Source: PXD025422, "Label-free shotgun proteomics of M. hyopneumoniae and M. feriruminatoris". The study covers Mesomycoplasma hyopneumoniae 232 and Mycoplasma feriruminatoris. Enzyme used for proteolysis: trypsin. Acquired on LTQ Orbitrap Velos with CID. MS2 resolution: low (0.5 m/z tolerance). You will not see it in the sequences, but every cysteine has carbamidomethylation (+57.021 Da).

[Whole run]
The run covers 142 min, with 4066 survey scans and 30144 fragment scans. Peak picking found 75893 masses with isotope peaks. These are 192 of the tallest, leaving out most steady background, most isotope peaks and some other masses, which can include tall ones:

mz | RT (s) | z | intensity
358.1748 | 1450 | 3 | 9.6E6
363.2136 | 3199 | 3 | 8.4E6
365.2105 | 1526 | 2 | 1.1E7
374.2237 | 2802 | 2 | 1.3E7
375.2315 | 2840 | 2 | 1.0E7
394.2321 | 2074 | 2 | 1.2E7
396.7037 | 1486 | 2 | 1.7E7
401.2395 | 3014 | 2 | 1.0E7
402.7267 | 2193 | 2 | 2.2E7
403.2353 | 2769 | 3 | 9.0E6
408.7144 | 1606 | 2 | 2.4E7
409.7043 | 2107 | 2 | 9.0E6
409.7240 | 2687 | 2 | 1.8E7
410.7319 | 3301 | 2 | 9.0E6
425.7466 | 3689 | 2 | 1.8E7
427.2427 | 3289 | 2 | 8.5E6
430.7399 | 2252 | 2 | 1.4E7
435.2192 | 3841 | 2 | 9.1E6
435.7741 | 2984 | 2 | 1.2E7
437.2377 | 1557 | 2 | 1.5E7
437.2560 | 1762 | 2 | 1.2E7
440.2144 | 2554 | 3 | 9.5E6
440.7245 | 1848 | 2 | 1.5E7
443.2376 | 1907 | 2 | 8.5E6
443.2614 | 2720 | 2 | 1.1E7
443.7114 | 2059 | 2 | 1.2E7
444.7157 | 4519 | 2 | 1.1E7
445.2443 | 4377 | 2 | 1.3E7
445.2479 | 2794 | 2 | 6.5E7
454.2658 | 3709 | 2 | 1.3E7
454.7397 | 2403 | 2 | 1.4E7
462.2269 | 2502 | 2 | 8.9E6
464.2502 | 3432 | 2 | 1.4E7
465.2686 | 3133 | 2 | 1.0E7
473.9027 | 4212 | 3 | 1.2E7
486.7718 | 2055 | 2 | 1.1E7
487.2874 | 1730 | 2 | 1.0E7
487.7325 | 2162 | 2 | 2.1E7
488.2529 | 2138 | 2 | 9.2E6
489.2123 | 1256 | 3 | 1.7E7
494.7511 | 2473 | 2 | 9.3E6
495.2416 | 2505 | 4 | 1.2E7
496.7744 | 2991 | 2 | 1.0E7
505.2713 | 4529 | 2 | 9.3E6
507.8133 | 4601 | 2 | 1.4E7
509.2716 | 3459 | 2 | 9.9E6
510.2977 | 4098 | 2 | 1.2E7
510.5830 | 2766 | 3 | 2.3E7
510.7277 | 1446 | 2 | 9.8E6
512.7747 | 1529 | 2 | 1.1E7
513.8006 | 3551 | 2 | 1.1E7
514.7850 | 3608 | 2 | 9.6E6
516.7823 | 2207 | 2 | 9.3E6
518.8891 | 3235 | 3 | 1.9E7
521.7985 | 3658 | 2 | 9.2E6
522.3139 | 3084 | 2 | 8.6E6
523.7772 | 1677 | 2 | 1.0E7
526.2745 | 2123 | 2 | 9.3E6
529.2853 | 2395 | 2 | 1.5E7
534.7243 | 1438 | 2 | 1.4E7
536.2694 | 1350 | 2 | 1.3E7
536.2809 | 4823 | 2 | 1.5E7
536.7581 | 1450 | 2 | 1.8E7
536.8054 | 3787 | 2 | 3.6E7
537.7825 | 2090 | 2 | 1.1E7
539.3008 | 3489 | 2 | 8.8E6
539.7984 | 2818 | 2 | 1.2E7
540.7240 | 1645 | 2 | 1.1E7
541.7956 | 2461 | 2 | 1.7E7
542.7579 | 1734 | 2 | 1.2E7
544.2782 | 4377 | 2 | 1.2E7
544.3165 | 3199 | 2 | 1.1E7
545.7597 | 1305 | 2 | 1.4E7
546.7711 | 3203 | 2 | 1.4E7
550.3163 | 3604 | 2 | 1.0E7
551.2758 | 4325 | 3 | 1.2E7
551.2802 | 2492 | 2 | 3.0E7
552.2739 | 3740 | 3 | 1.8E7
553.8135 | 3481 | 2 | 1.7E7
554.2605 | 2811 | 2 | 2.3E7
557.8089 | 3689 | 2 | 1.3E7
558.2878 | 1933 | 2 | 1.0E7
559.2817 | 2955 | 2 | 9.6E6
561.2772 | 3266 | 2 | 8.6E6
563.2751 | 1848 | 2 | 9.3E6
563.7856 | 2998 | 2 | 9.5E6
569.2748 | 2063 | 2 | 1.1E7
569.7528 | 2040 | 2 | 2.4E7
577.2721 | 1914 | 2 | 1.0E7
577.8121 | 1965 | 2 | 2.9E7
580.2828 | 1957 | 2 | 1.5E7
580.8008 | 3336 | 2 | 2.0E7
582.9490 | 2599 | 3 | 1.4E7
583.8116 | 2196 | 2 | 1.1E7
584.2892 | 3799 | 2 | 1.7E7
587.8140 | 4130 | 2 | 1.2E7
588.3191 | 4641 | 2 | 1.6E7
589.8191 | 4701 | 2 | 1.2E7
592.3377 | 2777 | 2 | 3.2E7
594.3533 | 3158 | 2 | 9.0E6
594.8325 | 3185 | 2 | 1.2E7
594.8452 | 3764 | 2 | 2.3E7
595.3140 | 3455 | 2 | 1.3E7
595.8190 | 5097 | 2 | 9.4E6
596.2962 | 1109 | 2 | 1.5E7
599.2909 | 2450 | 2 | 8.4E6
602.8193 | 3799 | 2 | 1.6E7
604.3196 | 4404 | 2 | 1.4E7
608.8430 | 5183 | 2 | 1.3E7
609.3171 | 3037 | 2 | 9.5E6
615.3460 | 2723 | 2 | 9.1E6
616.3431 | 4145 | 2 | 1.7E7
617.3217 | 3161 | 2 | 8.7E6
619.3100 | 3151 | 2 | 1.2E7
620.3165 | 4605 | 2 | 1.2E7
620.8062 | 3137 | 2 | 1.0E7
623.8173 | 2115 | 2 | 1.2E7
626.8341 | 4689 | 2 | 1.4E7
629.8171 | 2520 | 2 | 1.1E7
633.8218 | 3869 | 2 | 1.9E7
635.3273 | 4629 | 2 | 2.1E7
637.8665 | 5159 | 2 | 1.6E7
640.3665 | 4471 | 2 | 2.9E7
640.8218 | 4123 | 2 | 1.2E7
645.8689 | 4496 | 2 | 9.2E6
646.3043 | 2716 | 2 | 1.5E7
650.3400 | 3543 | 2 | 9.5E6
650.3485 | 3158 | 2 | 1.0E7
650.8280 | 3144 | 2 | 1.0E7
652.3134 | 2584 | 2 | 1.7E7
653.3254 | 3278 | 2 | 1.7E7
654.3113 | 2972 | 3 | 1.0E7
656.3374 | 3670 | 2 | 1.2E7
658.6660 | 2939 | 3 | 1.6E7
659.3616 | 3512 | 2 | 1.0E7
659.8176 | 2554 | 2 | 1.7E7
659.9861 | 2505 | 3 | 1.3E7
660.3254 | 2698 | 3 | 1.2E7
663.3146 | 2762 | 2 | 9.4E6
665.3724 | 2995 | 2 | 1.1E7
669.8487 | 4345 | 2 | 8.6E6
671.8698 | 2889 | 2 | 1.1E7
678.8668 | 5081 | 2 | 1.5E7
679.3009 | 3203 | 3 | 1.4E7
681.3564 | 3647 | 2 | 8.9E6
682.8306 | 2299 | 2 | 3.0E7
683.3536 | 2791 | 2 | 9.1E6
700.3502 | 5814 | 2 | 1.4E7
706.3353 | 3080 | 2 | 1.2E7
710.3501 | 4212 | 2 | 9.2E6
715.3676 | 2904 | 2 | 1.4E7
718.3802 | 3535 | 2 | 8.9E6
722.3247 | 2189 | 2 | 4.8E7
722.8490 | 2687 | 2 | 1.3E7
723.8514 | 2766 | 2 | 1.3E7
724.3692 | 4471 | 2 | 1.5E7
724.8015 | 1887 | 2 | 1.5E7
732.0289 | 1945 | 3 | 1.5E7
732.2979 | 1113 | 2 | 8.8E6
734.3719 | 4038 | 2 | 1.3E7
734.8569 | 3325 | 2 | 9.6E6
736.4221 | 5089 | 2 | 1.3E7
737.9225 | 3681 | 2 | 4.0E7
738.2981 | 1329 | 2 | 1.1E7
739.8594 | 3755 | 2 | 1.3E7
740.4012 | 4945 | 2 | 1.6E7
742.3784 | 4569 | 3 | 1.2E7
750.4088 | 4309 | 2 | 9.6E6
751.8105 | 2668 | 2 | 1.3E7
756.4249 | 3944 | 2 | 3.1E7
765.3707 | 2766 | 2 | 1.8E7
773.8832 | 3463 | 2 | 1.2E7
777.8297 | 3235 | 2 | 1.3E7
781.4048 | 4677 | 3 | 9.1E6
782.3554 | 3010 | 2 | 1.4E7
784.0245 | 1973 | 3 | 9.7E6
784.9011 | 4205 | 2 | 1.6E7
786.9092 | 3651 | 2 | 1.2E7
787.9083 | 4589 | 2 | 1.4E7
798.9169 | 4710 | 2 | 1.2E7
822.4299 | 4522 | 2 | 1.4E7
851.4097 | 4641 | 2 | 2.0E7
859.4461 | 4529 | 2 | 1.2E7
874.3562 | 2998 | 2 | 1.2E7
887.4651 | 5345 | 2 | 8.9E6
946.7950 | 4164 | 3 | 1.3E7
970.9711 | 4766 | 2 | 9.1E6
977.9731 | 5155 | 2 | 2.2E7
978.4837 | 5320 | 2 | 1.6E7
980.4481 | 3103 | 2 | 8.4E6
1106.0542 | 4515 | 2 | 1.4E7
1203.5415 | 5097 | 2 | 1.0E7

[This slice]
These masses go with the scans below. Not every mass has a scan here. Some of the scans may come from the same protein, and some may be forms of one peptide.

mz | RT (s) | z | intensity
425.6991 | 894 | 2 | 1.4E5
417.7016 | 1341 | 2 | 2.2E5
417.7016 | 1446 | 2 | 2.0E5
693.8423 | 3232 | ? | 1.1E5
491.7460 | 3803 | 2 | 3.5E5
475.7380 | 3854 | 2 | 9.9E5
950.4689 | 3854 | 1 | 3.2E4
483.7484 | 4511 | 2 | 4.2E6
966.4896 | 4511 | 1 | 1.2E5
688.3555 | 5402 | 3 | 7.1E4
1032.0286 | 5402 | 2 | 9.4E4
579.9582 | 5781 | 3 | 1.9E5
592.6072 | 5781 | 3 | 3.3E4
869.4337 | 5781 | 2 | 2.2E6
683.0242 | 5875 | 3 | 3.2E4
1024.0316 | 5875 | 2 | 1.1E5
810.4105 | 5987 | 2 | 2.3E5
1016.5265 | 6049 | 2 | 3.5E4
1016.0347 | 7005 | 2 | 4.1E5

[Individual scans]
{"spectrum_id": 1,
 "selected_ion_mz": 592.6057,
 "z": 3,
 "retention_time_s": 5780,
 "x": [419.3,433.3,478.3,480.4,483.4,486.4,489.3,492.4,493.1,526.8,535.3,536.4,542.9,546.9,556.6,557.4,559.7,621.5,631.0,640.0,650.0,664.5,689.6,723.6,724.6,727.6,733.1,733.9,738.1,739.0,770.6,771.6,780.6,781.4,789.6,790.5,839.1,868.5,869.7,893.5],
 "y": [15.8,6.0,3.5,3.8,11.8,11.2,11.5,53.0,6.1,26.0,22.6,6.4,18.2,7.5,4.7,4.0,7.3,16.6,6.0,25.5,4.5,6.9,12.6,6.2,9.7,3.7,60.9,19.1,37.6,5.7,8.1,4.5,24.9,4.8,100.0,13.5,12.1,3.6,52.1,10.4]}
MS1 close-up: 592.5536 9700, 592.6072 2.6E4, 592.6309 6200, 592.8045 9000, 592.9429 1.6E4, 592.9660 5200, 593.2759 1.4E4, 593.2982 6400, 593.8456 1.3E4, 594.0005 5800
ID: no reliable match

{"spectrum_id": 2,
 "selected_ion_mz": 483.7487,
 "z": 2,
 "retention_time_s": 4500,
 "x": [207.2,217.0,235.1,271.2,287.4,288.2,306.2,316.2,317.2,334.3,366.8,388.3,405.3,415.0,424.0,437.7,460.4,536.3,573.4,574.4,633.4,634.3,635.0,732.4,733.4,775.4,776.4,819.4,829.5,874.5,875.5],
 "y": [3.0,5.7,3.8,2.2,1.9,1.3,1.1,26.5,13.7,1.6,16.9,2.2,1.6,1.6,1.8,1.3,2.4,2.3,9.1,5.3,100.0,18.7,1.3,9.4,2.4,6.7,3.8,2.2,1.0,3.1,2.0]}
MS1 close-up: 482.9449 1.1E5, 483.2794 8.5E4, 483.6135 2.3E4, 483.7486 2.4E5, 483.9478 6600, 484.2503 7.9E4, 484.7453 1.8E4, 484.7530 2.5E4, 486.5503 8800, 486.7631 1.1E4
ID: FSVPMVMR, 99%
Source protein: Pyruvate dehydrogenase (Lipoamide) e1-beta chain (pdhB, Q601D8, Mesomycoplasma hyopneumoniae)
Fragment assignments: [(633.4, "y5"), (316.2, "b3-18"), (634.3, "y5 isotope"), (366.8, "y6^2+"), (732.4, "y6"), (775.4, "b7-17"), (217.0, "b2-18"), (776.4, "b7-17 isotope"), (235.1, "b2"), (207.2, "a2"), (733.4, "y6 isotope"), (536.3, "y4"), (388.3, "y3-17"), (819.4, "y7"), (405.3, "y3")]

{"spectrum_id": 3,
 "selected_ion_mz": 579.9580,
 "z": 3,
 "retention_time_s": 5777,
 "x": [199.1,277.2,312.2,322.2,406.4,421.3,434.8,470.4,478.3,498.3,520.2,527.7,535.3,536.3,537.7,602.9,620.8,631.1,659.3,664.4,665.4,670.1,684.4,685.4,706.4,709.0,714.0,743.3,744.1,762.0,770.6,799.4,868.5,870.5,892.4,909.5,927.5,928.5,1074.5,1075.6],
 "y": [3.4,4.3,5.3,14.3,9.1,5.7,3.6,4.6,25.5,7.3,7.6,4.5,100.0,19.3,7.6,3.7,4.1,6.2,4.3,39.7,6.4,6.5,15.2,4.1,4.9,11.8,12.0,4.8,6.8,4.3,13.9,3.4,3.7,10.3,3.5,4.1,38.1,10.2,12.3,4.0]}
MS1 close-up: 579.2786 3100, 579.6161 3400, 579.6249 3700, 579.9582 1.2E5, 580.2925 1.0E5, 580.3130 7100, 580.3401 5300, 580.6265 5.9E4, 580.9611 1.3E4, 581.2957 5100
ID: VVLWGEDAGFEGGVFR, 99%
Source protein: Pyruvate dehydrogenase (Lipoamide) e1-beta chain (pdhB, Q601D8, Mesomycoplasma hyopneumoniae)
Fragment assignments: [(535.3, "y5"), (664.4, "y6"), (927.5, "b9"), (478.3, "y4"), (536.3, "y5 isotope"), (684.4, "b6"), (322.2, "y2"), (770.6, "y14^2+"), (1074.5, "b10"), (714.0, "y13^2+"), (709.0, "b14^2+"), (870.5, "b8"), (928.5, "b9 isotope"), (406.4, "y7^2+"), (537.7, "b10^2+"), (498.3, "b4"), (665.4, "y6 isotope"), (421.3, "y3"), (312.2, "b3"), (659.3, "b13^2+"), (909.5, "b9-18"), (685.4, "b6 isotope"), (620.8, "y12^2+"), (1075.6, "b10 isotope"), (868.5, "y8"), (434.8, "y8^2+"), (199.1, "b2"), (799.4, "b7")]

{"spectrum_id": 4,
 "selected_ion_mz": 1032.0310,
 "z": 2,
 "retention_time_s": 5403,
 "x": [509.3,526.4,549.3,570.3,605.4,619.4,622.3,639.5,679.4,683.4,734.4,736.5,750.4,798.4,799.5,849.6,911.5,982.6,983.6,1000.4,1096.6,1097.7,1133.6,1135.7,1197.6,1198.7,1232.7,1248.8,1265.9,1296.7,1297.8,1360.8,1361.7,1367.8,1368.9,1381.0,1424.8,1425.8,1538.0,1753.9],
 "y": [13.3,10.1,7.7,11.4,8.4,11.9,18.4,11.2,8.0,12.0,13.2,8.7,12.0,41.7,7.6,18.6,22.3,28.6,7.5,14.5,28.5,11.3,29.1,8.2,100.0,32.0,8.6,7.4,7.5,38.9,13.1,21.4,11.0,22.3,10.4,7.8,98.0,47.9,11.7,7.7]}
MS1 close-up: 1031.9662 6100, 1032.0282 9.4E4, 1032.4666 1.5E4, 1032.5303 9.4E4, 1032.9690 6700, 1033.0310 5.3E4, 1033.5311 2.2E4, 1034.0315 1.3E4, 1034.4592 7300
ID: IALNNIGAVTNALDLM[+15.9949]M[+15.9949]EK, 99%
Source protein: Pyruvate dehydrogenase (Lipoamide) e1-beta chain (pdhB, Q601D8, Mesomycoplasma hyopneumoniae)
Fragment assignments: [(1197.6, "y10"), (1424.8, "y13"), (1425.8, "y13 isotope"), (798.4, "y6"), (1296.7, "y11"), (1198.7, "y10 isotope"), (982.6, "y8"), (1096.6, "y9"), (911.5, "y7"), (1367.8, "y12"), (849.6, "b9-17"), (622.3, "b6-17"), (509.3, "b5-17"), (1297.8, "y11 isotope"), (683.4, "y5"), (750.4, "b8-17"), (1538.0, "y14"), (570.3, "y4"), (1097.7, "y9 isotope"), (639.5, "b6"), (1368.9, "y12 isotope"), (526.4, "b5"), (1135.7, "b12-17"), (679.4, "b7-17"), (1381.0, "b14"), (799.5, "y6 isotope"), (1265.9, "b13"), (983.6, "y8 isotope"), (1248.8, "b13-17")]

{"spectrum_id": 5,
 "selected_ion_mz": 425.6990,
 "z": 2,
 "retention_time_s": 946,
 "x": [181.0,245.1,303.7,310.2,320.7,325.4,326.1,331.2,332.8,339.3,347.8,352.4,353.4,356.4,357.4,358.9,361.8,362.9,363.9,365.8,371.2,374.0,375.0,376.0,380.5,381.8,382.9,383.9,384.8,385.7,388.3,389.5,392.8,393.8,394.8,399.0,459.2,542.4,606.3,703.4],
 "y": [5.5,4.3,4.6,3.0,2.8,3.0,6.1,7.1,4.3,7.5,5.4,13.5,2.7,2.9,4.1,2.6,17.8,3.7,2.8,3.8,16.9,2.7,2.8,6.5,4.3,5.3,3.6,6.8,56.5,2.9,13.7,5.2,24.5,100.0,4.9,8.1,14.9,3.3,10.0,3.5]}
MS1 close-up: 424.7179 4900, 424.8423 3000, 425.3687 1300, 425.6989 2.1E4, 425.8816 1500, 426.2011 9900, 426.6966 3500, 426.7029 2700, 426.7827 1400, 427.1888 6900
ID: M[+15.9949]PM[+15.9949]AGGVR, 99%
Source protein: Pyruvate dehydrogenase (Lipoamide) e1-beta chain (pdhB, Q601D8, Mesomycoplasma hyopneumoniae)
Fragment assignments: [(371.2, "y4-17"), (459.2, "y5"), (388.3, "y4"), (352.4, "y7^2+"), (606.3, "y6"), (331.2, "y3"), (245.1, "b2"), (703.4, "y7"), (374.0, "b3-18")]

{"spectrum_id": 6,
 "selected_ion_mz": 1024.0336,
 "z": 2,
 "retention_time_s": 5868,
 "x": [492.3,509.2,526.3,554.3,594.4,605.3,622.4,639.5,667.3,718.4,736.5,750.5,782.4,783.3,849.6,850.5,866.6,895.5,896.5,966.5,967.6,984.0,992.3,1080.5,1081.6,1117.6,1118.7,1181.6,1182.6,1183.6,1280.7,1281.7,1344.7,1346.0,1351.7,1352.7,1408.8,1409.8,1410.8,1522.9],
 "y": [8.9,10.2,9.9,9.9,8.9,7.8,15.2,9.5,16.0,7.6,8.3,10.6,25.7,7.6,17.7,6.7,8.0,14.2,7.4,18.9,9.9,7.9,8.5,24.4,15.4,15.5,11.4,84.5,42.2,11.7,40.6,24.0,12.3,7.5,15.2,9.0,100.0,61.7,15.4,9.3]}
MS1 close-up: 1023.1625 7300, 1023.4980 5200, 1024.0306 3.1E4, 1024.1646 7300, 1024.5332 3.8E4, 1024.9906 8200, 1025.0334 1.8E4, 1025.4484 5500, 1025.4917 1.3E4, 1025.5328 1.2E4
Against scan 4, the neutral mass is about 15.99 Da lighter. The peaks in common include scan 4's b5 and b6. Shifted by that mass: that scan's y4 to 554.3, y5 to 667.3, y6 to 782.4, y7 to 895.5, y8 to 966.5.
ID: IALNNIGAVTNALDLMM[+15.9949]EK, 50%; or IALNNIGAVTNALDLM[+15.9949]MEK, 45%
Too few site-determining ions to place the modification firmly.
Source protein: Pyruvate dehydrogenase (Lipoamide) e1-beta chain (pdhB, Q601D8, Mesomycoplasma hyopneumoniae)
Fragment assignments (best match): [(1408.8, "y13"), (1181.6, "y10"), (1409.8, "y13 isotope"), (1182.6, "y10 isotope"), (1280.7, "y11"), (782.4, "y6"), (1080.5, "y9"), (1281.7, "y11 isotope"), (966.5, "y8"), (849.6, "b9-17"), (667.3, "y5"), (622.4, "b6-17"), (1351.7, "y12"), (895.5, "y7"), (750.5, "b8-17"), (509.2, "b5-17"), (554.3, "y4"), (526.3, "b5"), (639.5, "b6"), (1352.7, "y12 isotope"), (866.6, "b9"), (783.3, "y6 isotope"), (896.5, "y7 isotope"), (850.5, "b9-17 isotope")]

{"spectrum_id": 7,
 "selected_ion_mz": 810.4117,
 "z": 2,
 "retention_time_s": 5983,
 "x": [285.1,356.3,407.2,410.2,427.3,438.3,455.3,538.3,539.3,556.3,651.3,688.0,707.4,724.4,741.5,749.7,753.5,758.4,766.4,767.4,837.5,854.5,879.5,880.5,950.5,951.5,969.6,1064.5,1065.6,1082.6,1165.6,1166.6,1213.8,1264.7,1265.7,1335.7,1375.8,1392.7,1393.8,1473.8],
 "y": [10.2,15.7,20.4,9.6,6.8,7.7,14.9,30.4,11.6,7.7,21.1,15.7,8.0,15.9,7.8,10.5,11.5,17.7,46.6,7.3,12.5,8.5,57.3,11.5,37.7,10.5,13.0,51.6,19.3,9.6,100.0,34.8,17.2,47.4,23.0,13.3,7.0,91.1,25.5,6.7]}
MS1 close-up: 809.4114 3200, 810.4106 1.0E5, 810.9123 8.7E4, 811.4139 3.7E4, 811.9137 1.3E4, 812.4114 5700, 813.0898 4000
ID: NIGAVTNALDLMMEK, 99%
Source protein: Pyruvate dehydrogenase (Lipoamide) e1-beta chain (pdhB, Q601D8, Mesomycoplasma hyopneumoniae)
Fragment assignments: [(1165.6, "y10"), (1392.7, "y13"), (879.5, "y7"), (1064.5, "y9"), (1264.7, "y11"), (766.4, "y6"), (950.5, "y8"), (1166.6, "y10 isotope"), (538.3, "y4"), (1393.8, "y13 isotope"), (1265.7, "y11 isotope"), (651.3, "y5"), (407.2, "y3"), (1065.6, "y9 isotope"), (1213.8, "b12"), (724.4, "b8-17"), (356.3, "b4"), (688.0, "y13-18^2+"), (455.3, "b5"), (1335.7, "y12"), (969.6, "b10"), (837.5, "b9-17"), (753.5, "y14^2+"), (880.5, "y7 isotope"), (285.1, "b3"), (1082.6, "b11"), (854.5, "b9"), (741.5, "b8"), (438.3, "b5-17"), (556.3, "b6"), (767.4, "y6 isotope"), (1375.8, "y13-17"), (427.3, "a5"), (1473.8, "b14")]

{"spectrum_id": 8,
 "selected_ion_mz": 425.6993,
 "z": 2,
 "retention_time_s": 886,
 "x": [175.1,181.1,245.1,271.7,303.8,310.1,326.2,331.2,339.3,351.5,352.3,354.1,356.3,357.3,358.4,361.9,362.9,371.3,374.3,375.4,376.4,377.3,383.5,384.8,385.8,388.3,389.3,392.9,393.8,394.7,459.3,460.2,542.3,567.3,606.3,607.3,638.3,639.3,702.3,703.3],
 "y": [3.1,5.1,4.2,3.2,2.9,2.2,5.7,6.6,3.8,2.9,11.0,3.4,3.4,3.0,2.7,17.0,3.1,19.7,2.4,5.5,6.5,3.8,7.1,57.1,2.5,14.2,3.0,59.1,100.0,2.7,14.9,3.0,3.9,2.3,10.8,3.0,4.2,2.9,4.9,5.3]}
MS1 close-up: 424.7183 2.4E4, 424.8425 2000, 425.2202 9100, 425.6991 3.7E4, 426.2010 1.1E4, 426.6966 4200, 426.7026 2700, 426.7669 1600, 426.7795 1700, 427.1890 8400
Same precursor as scan 5. Shared peaks include that scan's b2, y3, y4, y5, y6, y7 and y7^2+.
ID: M[+15.9949]PM[+15.9949]AGGVR, 99%
Source protein: Pyruvate dehydrogenase (Lipoamide) e1-beta chain (pdhB, Q601D8, Mesomycoplasma hyopneumoniae)
Fragment assignments: [(371.3, "y4-17"), (459.3, "y5"), (388.3, "y4"), (352.3, "y7^2+"), (606.3, "y6"), (331.2, "y3"), (703.3, "y7"), (245.1, "b2"), (175.1, "y1"), (607.3, "y6 isotope"), (389.3, "y4 isotope"), (460.2, "y5 isotope")]

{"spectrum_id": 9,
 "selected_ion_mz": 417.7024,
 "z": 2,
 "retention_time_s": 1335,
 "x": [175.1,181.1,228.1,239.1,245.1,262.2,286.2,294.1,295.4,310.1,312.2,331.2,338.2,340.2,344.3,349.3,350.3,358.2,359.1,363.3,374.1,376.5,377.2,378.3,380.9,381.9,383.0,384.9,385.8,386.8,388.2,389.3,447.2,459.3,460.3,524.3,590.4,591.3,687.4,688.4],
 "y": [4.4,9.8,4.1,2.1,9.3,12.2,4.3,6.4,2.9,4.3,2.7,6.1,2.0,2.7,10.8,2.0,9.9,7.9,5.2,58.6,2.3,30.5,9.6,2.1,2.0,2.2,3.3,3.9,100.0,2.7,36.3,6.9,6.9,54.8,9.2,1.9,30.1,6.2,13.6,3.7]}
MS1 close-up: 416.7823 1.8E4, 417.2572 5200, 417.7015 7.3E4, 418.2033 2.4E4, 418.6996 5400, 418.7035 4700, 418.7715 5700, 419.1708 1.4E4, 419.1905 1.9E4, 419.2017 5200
Compared with scan 5, the neutral mass is about 15.99 Da lighter. Recurring here: scan 5's b2, y3, y4 and y5. Shifted by that mass, divided by the ion's charge: scan 5's y6 to 590.4, y7 to 687.4, y7^2+ to 344.3.
ID: M[+15.9949]PMAGGVR, 99%
Source protein: Pyruvate dehydrogenase (Lipoamide) e1-beta chain (pdhB, Q601D8, Mesomycoplasma hyopneumoniae)
Fragment assignments: [(459.3, "y5"), (388.2, "y4"), (590.4, "y6"), (687.4, "y7"), (344.3, "y7^2+"), (245.1, "b2"), (460.3, "y5 isotope"), (358.2, "b3-18"), (447.2, "b4"), (389.3, "y4 isotope"), (591.3, "y6 isotope"), (331.2, "y3"), (175.1, "y1"), (688.4, "y7 isotope")]

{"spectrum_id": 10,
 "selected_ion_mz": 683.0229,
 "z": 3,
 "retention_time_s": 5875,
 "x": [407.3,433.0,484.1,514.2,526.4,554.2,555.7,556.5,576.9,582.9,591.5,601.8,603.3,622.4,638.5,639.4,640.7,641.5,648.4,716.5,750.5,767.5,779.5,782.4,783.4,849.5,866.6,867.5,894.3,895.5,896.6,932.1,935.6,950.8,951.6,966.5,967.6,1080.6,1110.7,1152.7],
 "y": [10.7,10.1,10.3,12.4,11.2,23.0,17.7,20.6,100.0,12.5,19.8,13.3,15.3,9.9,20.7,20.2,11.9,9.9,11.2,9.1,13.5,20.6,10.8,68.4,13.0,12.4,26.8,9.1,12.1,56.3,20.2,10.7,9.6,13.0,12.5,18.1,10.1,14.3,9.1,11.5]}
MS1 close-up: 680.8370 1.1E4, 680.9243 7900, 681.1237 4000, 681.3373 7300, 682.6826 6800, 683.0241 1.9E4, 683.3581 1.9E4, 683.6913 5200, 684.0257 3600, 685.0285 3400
Relative to scan 4, the neutral mass is about 16.00 Da lighter. Shared peaks include that scan's b5. Moved by the same mass: scan 4's y4 to 554.2, y6 to 782.4, y7 to 895.5, y8 to 966.5, y9 to 1080.6.
ID: IALNNIGAVTNALDLM[+15.9949]MEK, 80%; or IALNNIGAVTNALDLMM[+15.9949]EK, 20%
Too few site-determining ions to place the modification firmly.
Source protein: Pyruvate dehydrogenase (Lipoamide) e1-beta chain (pdhB, Q601D8, Mesomycoplasma hyopneumoniae)
Fragment assignments (best match): [(576.9, "b12^2+"), (782.4, "y6"), (895.5, "y7"), (866.6, "b9"), (554.2, "y4"), (767.5, "b8"), (896.6, "y7 isotope"), (591.5, "y10^2+"), (966.5, "y8"), (1080.6, "y9"), (783.4, "y6 isotope"), (640.7, "y11^2+"), (1152.7, "b12"), (526.4, "b5"), (932.1, "y17^2+"), (407.3, "y3"), (622.4, "b6-17"), (867.5, "b9 isotope")]

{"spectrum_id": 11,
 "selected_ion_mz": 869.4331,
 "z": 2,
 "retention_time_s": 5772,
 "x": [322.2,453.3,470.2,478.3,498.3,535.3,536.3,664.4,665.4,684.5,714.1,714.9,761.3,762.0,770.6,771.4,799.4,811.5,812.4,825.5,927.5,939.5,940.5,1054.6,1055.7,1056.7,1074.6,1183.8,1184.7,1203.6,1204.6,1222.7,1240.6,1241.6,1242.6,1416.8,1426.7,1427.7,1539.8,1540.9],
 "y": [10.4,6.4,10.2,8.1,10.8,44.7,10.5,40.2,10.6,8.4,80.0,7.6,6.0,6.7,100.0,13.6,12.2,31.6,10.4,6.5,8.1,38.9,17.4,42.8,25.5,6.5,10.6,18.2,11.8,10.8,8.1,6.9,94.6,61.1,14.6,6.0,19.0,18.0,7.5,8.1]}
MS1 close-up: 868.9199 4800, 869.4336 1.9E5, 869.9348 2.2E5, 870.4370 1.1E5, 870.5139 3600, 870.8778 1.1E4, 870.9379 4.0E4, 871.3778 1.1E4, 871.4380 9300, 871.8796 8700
The same neutral mass as scan 3, in a different charge state and at about the same time. Shared peaks include scan 3's b9, b10, y2, y4, y5, y6, y13^2+ and y14^2+.
ID: VVLWGEDAGFEGGVFR, 99%
Source protein: Pyruvate dehydrogenase (Lipoamide) e1-beta chain (pdhB, Q601D8, Mesomycoplasma hyopneumoniae)
Fragment assignments: [(770.6, "y14^2+"), (1240.6, "y12"), (714.1, "y13^2+"), (1241.6, "y12 isotope"), (535.3, "y5"), (1054.6, "y10"), (664.4, "y6"), (939.5, "y9"), (811.5, "y7"), (1055.7, "y10 isotope"), (1426.7, "y13"), (1183.8, "y11"), (1427.7, "y13 isotope"), (940.5, "y9 isotope"), (799.4, "b7"), (1184.7, "y11 isotope"), (498.3, "b4"), (1203.6, "b11"), (1074.6, "b10"), (665.4, "y6 isotope"), (536.3, "y5 isotope"), (812.4, "y7 isotope"), (322.2, "y2"), (470.2, "y9^2+ or a4"), (684.5, "b6"), (927.5, "b9"), (478.3, "y4"), (1204.6, "b11 isotope"), (1540.9, "y14 isotope"), (1539.8, "y14"), (1222.7, "y12-18"), (1416.8, "b14"), (761.3, "y14-18^2+")]

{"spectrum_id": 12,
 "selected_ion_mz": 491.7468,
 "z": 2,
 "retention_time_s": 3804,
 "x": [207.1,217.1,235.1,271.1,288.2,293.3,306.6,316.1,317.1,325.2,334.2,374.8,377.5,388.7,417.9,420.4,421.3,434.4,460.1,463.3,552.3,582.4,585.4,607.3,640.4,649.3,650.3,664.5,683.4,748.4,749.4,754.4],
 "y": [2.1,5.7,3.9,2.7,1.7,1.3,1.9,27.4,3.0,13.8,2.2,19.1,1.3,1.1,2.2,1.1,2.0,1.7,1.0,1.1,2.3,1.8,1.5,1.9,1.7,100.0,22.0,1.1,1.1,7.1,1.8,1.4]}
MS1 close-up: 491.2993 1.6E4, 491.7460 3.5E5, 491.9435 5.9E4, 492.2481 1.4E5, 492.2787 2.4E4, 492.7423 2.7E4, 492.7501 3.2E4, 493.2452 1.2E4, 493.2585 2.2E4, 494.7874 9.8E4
Against scan 2, this peptide measures about 16.00 Da heavier. Recurring here: that scan's b2. Moved by the same mass, divided by the ion's charge: scan 2's y3 to 421.3, y4 to 552.3, y5 to 649.3, y6 to 748.4, y6^2+ to 374.8.
ID: FSVPMVM[+15.9949]R, 55%; or FSVPM[+15.9949]VMR, 40%
Too few site-determining ions to place the modification firmly.
Source protein: Pyruvate dehydrogenase (Lipoamide) e1-beta chain (pdhB, Q601D8, Mesomycoplasma hyopneumoniae)
Fragment assignments (best match): [(649.3, "y5"), (316.1, "b3-18"), (650.3, "y5 isotope"), (374.8, "y6^2+"), (325.2, "y5^2+"), (748.4, "y6"), (217.1, "b2-18"), (235.1, "b2"), (552.3, "y4"), (334.2, "b3"), (207.1, "a2"), (421.3, "y3"), (749.4, "y6 isotope")]

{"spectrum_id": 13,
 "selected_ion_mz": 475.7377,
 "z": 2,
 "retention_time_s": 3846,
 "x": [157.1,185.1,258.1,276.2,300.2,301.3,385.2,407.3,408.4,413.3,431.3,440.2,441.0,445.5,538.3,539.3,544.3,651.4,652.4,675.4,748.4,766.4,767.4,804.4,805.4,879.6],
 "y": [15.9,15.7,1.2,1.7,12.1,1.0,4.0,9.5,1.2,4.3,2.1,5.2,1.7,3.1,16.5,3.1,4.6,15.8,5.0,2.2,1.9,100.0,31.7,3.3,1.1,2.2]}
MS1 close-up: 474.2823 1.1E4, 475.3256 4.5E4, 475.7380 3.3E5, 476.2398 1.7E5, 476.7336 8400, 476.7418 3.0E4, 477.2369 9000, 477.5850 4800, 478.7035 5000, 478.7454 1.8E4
Compared with scan 7, the neutral mass is about 669.35 Da lighter. Recurring here: that scan's y3, y4, y5, y6 and y7. Moved by the same mass: scan 7's b9 to 185.1 (b2 here), b10 to 300.2 (b3 here), b11 to 413.3 (b4 here), b12 to 544.3 (b5 here), b14 to 804.4 (b7 here).
ID: ALDLMMEK, 99%
Source protein: Pyruvate dehydrogenase (Lipoamide) e1-beta chain (pdhB, Q601D8, Mesomycoplasma hyopneumoniae)
Fragment assignments: [(766.4, "y6"), (767.4, "y6 isotope"), (538.3, "y4"), (157.1, "a2"), (651.4, "y5"), (185.1, "b2"), (300.2, "b3"), (407.3, "y3"), (440.2, "y7^2+"), (652.4, "y5 isotope"), (544.3, "b5"), (413.3, "b4"), (804.4, "b7"), (539.3, "y4 isotope"), (675.4, "b6"), (879.6, "y7"), (431.3, "y7-18^2+"), (748.4, "y6-18"), (276.2, "y2"), (408.4, "y3 isotope"), (805.4, "b7 isotope")]

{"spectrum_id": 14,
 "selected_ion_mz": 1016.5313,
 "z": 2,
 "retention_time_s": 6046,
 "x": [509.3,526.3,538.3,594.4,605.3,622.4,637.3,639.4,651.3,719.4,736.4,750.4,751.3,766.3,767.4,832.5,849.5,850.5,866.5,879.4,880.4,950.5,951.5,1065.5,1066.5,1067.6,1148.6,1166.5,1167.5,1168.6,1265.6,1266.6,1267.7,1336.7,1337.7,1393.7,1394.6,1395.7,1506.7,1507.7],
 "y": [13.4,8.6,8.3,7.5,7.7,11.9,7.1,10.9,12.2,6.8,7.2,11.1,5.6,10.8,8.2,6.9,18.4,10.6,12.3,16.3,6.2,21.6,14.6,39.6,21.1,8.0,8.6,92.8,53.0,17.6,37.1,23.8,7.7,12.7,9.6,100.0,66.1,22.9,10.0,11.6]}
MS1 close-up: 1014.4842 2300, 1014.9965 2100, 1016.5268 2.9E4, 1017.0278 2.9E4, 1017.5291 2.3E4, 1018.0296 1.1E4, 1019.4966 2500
Compared with scan 4, the neutral mass is about 31.00 Da lighter. Recurring here: scan 4's b5 and b6. Shifted by that mass: scan 4's y9 to 1065.5, y10 to 1166.5, y11 to 1265.6, y12 to 1336.7, y13 to 1393.7.
ID: IALNNIGAVTN[+0.9840]ALDLMMEK, 95%
Source protein: Pyruvate dehydrogenase (Lipoamide) e1-beta chain (pdhB, Q601D8, Mesomycoplasma hyopneumoniae)
Fragment assignments: [(1393.7, "y13"), (1166.5, "y10"), (1394.6, "y13 isotope"), (1167.5, "y10 isotope"), (1065.5, "y9"), (1265.6, "y11"), (950.5, "y8"), (1066.5, "y9 isotope"), (849.5, "b9-17"), (879.4, "y7"), (951.5, "y8 isotope"), (509.3, "b5-17"), (1336.7, "y12"), (866.5, "b9"), (651.3, "y5"), (622.4, "b6-17"), (1507.7, "y14 isotope"), (750.4, "b8-17"), (639.4, "b6"), (766.3, "y6"), (850.5, "b9-17 isotope"), (1506.7, "y14"), (1337.7, "y12 isotope"), (526.3, "b5"), (1148.6, "y10-18"), (538.3, "y4"), (767.4, "b8"), (880.4, "y7 isotope"), (751.3, "b8-17 isotope")]

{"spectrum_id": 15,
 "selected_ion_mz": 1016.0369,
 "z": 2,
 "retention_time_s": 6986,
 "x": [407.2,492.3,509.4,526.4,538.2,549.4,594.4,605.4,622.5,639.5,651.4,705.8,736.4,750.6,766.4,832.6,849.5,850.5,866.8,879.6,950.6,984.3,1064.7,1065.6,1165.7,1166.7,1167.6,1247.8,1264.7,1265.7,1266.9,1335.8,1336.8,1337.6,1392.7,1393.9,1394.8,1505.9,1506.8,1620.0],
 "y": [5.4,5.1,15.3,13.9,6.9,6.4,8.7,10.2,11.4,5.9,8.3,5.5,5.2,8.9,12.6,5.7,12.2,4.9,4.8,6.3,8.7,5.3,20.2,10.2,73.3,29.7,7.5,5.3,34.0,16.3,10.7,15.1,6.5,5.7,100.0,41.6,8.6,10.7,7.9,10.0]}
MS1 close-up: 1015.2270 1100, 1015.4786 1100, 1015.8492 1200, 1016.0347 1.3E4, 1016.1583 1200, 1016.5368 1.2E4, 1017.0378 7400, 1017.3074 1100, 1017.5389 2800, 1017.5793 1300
Compared with scan 14, the neutral mass is about 0.99 Da lighter. Shared peaks include scan 14's b5, b6, b9, y4, y5, y6, y7 and y8.
ID: IALNNIGAVTNALDLMMEK, 99%
Source protein: Pyruvate dehydrogenase (Lipoamide) e1-beta chain (pdhB, Q601D8, Mesomycoplasma hyopneumoniae)
Fragment assignments: [(1392.7, "y13"), (1165.7, "y10"), (1393.9, "y13 isotope"), (1264.7, "y11"), (1166.7, "y10 isotope"), (1064.7, "y9 or b11-17"), (509.4, "b5-17"), (1335.8, "y12"), (526.4, "b5"), (766.4, "y6"), (849.5, "b9-17"), (622.5, "b6-17"), (1505.9, "y14"), (1620.0, "y15"), (750.6, "b8-17"), (950.6, "y8"), (651.4, "y5"), (1506.8, "y14 isotope"), (538.2, "y4"), (1336.8, "y12 isotope"), (879.6, "y7"), (639.5, "b6"), (407.2, "y3"), (850.5, "b9-17 isotope"), (866.8, "b9")]

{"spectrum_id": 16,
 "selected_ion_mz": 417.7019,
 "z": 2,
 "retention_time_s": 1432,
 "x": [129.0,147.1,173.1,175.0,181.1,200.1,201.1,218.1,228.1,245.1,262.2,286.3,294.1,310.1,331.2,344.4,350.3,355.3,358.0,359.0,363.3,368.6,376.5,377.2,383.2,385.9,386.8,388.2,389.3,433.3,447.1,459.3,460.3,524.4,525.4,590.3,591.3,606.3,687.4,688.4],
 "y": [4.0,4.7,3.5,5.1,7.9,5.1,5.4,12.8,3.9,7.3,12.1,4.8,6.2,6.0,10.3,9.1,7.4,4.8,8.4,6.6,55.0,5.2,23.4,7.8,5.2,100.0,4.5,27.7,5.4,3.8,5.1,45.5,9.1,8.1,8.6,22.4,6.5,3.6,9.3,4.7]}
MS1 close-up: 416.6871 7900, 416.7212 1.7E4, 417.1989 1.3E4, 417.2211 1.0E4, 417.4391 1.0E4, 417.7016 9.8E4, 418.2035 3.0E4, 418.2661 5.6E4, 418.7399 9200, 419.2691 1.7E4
Same precursor as scan 9, but 2 min later. Shared peaks include that scan's b4, y1, y3, y4, y5, y6, y7 and y7^2+.
ID: M[+15.9949]PMAGGVR, 99%
Source protein: Pyruvate dehydrogenase (Lipoamide) e1-beta chain (pdhB, Q601D8, Mesomycoplasma hyopneumoniae)
Fragment assignments: [(459.3, "y5"), (388.2, "y4"), (590.3, "y6"), (331.2, "y3"), (687.4, "y7"), (344.4, "y7^2+"), (460.3, "y5 isotope"), (358.0, "b3-18"), (245.1, "b2"), (591.3, "y6 isotope"), (389.3, "y4 isotope"), (175.0, "y1"), (447.1, "b4"), (688.4, "y7 isotope")]

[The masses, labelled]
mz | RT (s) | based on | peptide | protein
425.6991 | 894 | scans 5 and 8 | M[+15.9949]PM[+15.9949]AGGVR | pdhB
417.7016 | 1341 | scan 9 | M[+15.9949]PMAGGVR | pdhB
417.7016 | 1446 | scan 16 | M[+15.9949]PMAGGVR | pdhB
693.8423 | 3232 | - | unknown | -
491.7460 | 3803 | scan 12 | FSVPMVM[+15.9949]R (site uncertain) | pdhB
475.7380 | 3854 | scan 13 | ALDLMMEK | pdhB
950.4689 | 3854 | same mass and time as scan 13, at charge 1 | ALDLMMEK | pdhB
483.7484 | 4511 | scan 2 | FSVPMVMR | pdhB
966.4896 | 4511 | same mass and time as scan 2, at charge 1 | FSVPMVMR | pdhB
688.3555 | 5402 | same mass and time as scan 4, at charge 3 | IALNNIGAVTNALDLM[+15.9949]M[+15.9949]EK | pdhB
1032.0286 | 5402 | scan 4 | IALNNIGAVTNALDLM[+15.9949]M[+15.9949]EK | pdhB
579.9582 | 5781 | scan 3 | VVLWGEDAGFEGGVFR | pdhB
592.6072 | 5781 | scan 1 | unknown | -
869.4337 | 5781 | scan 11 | VVLWGEDAGFEGGVFR | pdhB
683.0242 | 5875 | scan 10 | IALNNIGAVTNALDLM[+15.9949]MEK (site uncertain) | pdhB
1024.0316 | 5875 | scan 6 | IALNNIGAVTNALDLMM[+15.9949]EK (site uncertain) | pdhB
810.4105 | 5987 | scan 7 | NIGAVTNALDLMMEK | pdhB
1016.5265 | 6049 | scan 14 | IALNNIGAVTN[+0.9840]ALDLMMEK | pdhB
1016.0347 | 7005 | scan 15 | IALNNIGAVTNALDLMMEK | pdhB

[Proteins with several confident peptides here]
- Scans 2, 3, 4, 5, 6, 7, 8, 9, 10, 11, 12, 13, 14, 15 and 16: 6 peptides of Pyruvate dehydrogenase (Lipoamide) e1-beta chain (pdhB, Q601D8, Mesomycoplasma hyopneumoniae). These scans cover residues 7-25, 29-44 and 114-129 of its 334 residues.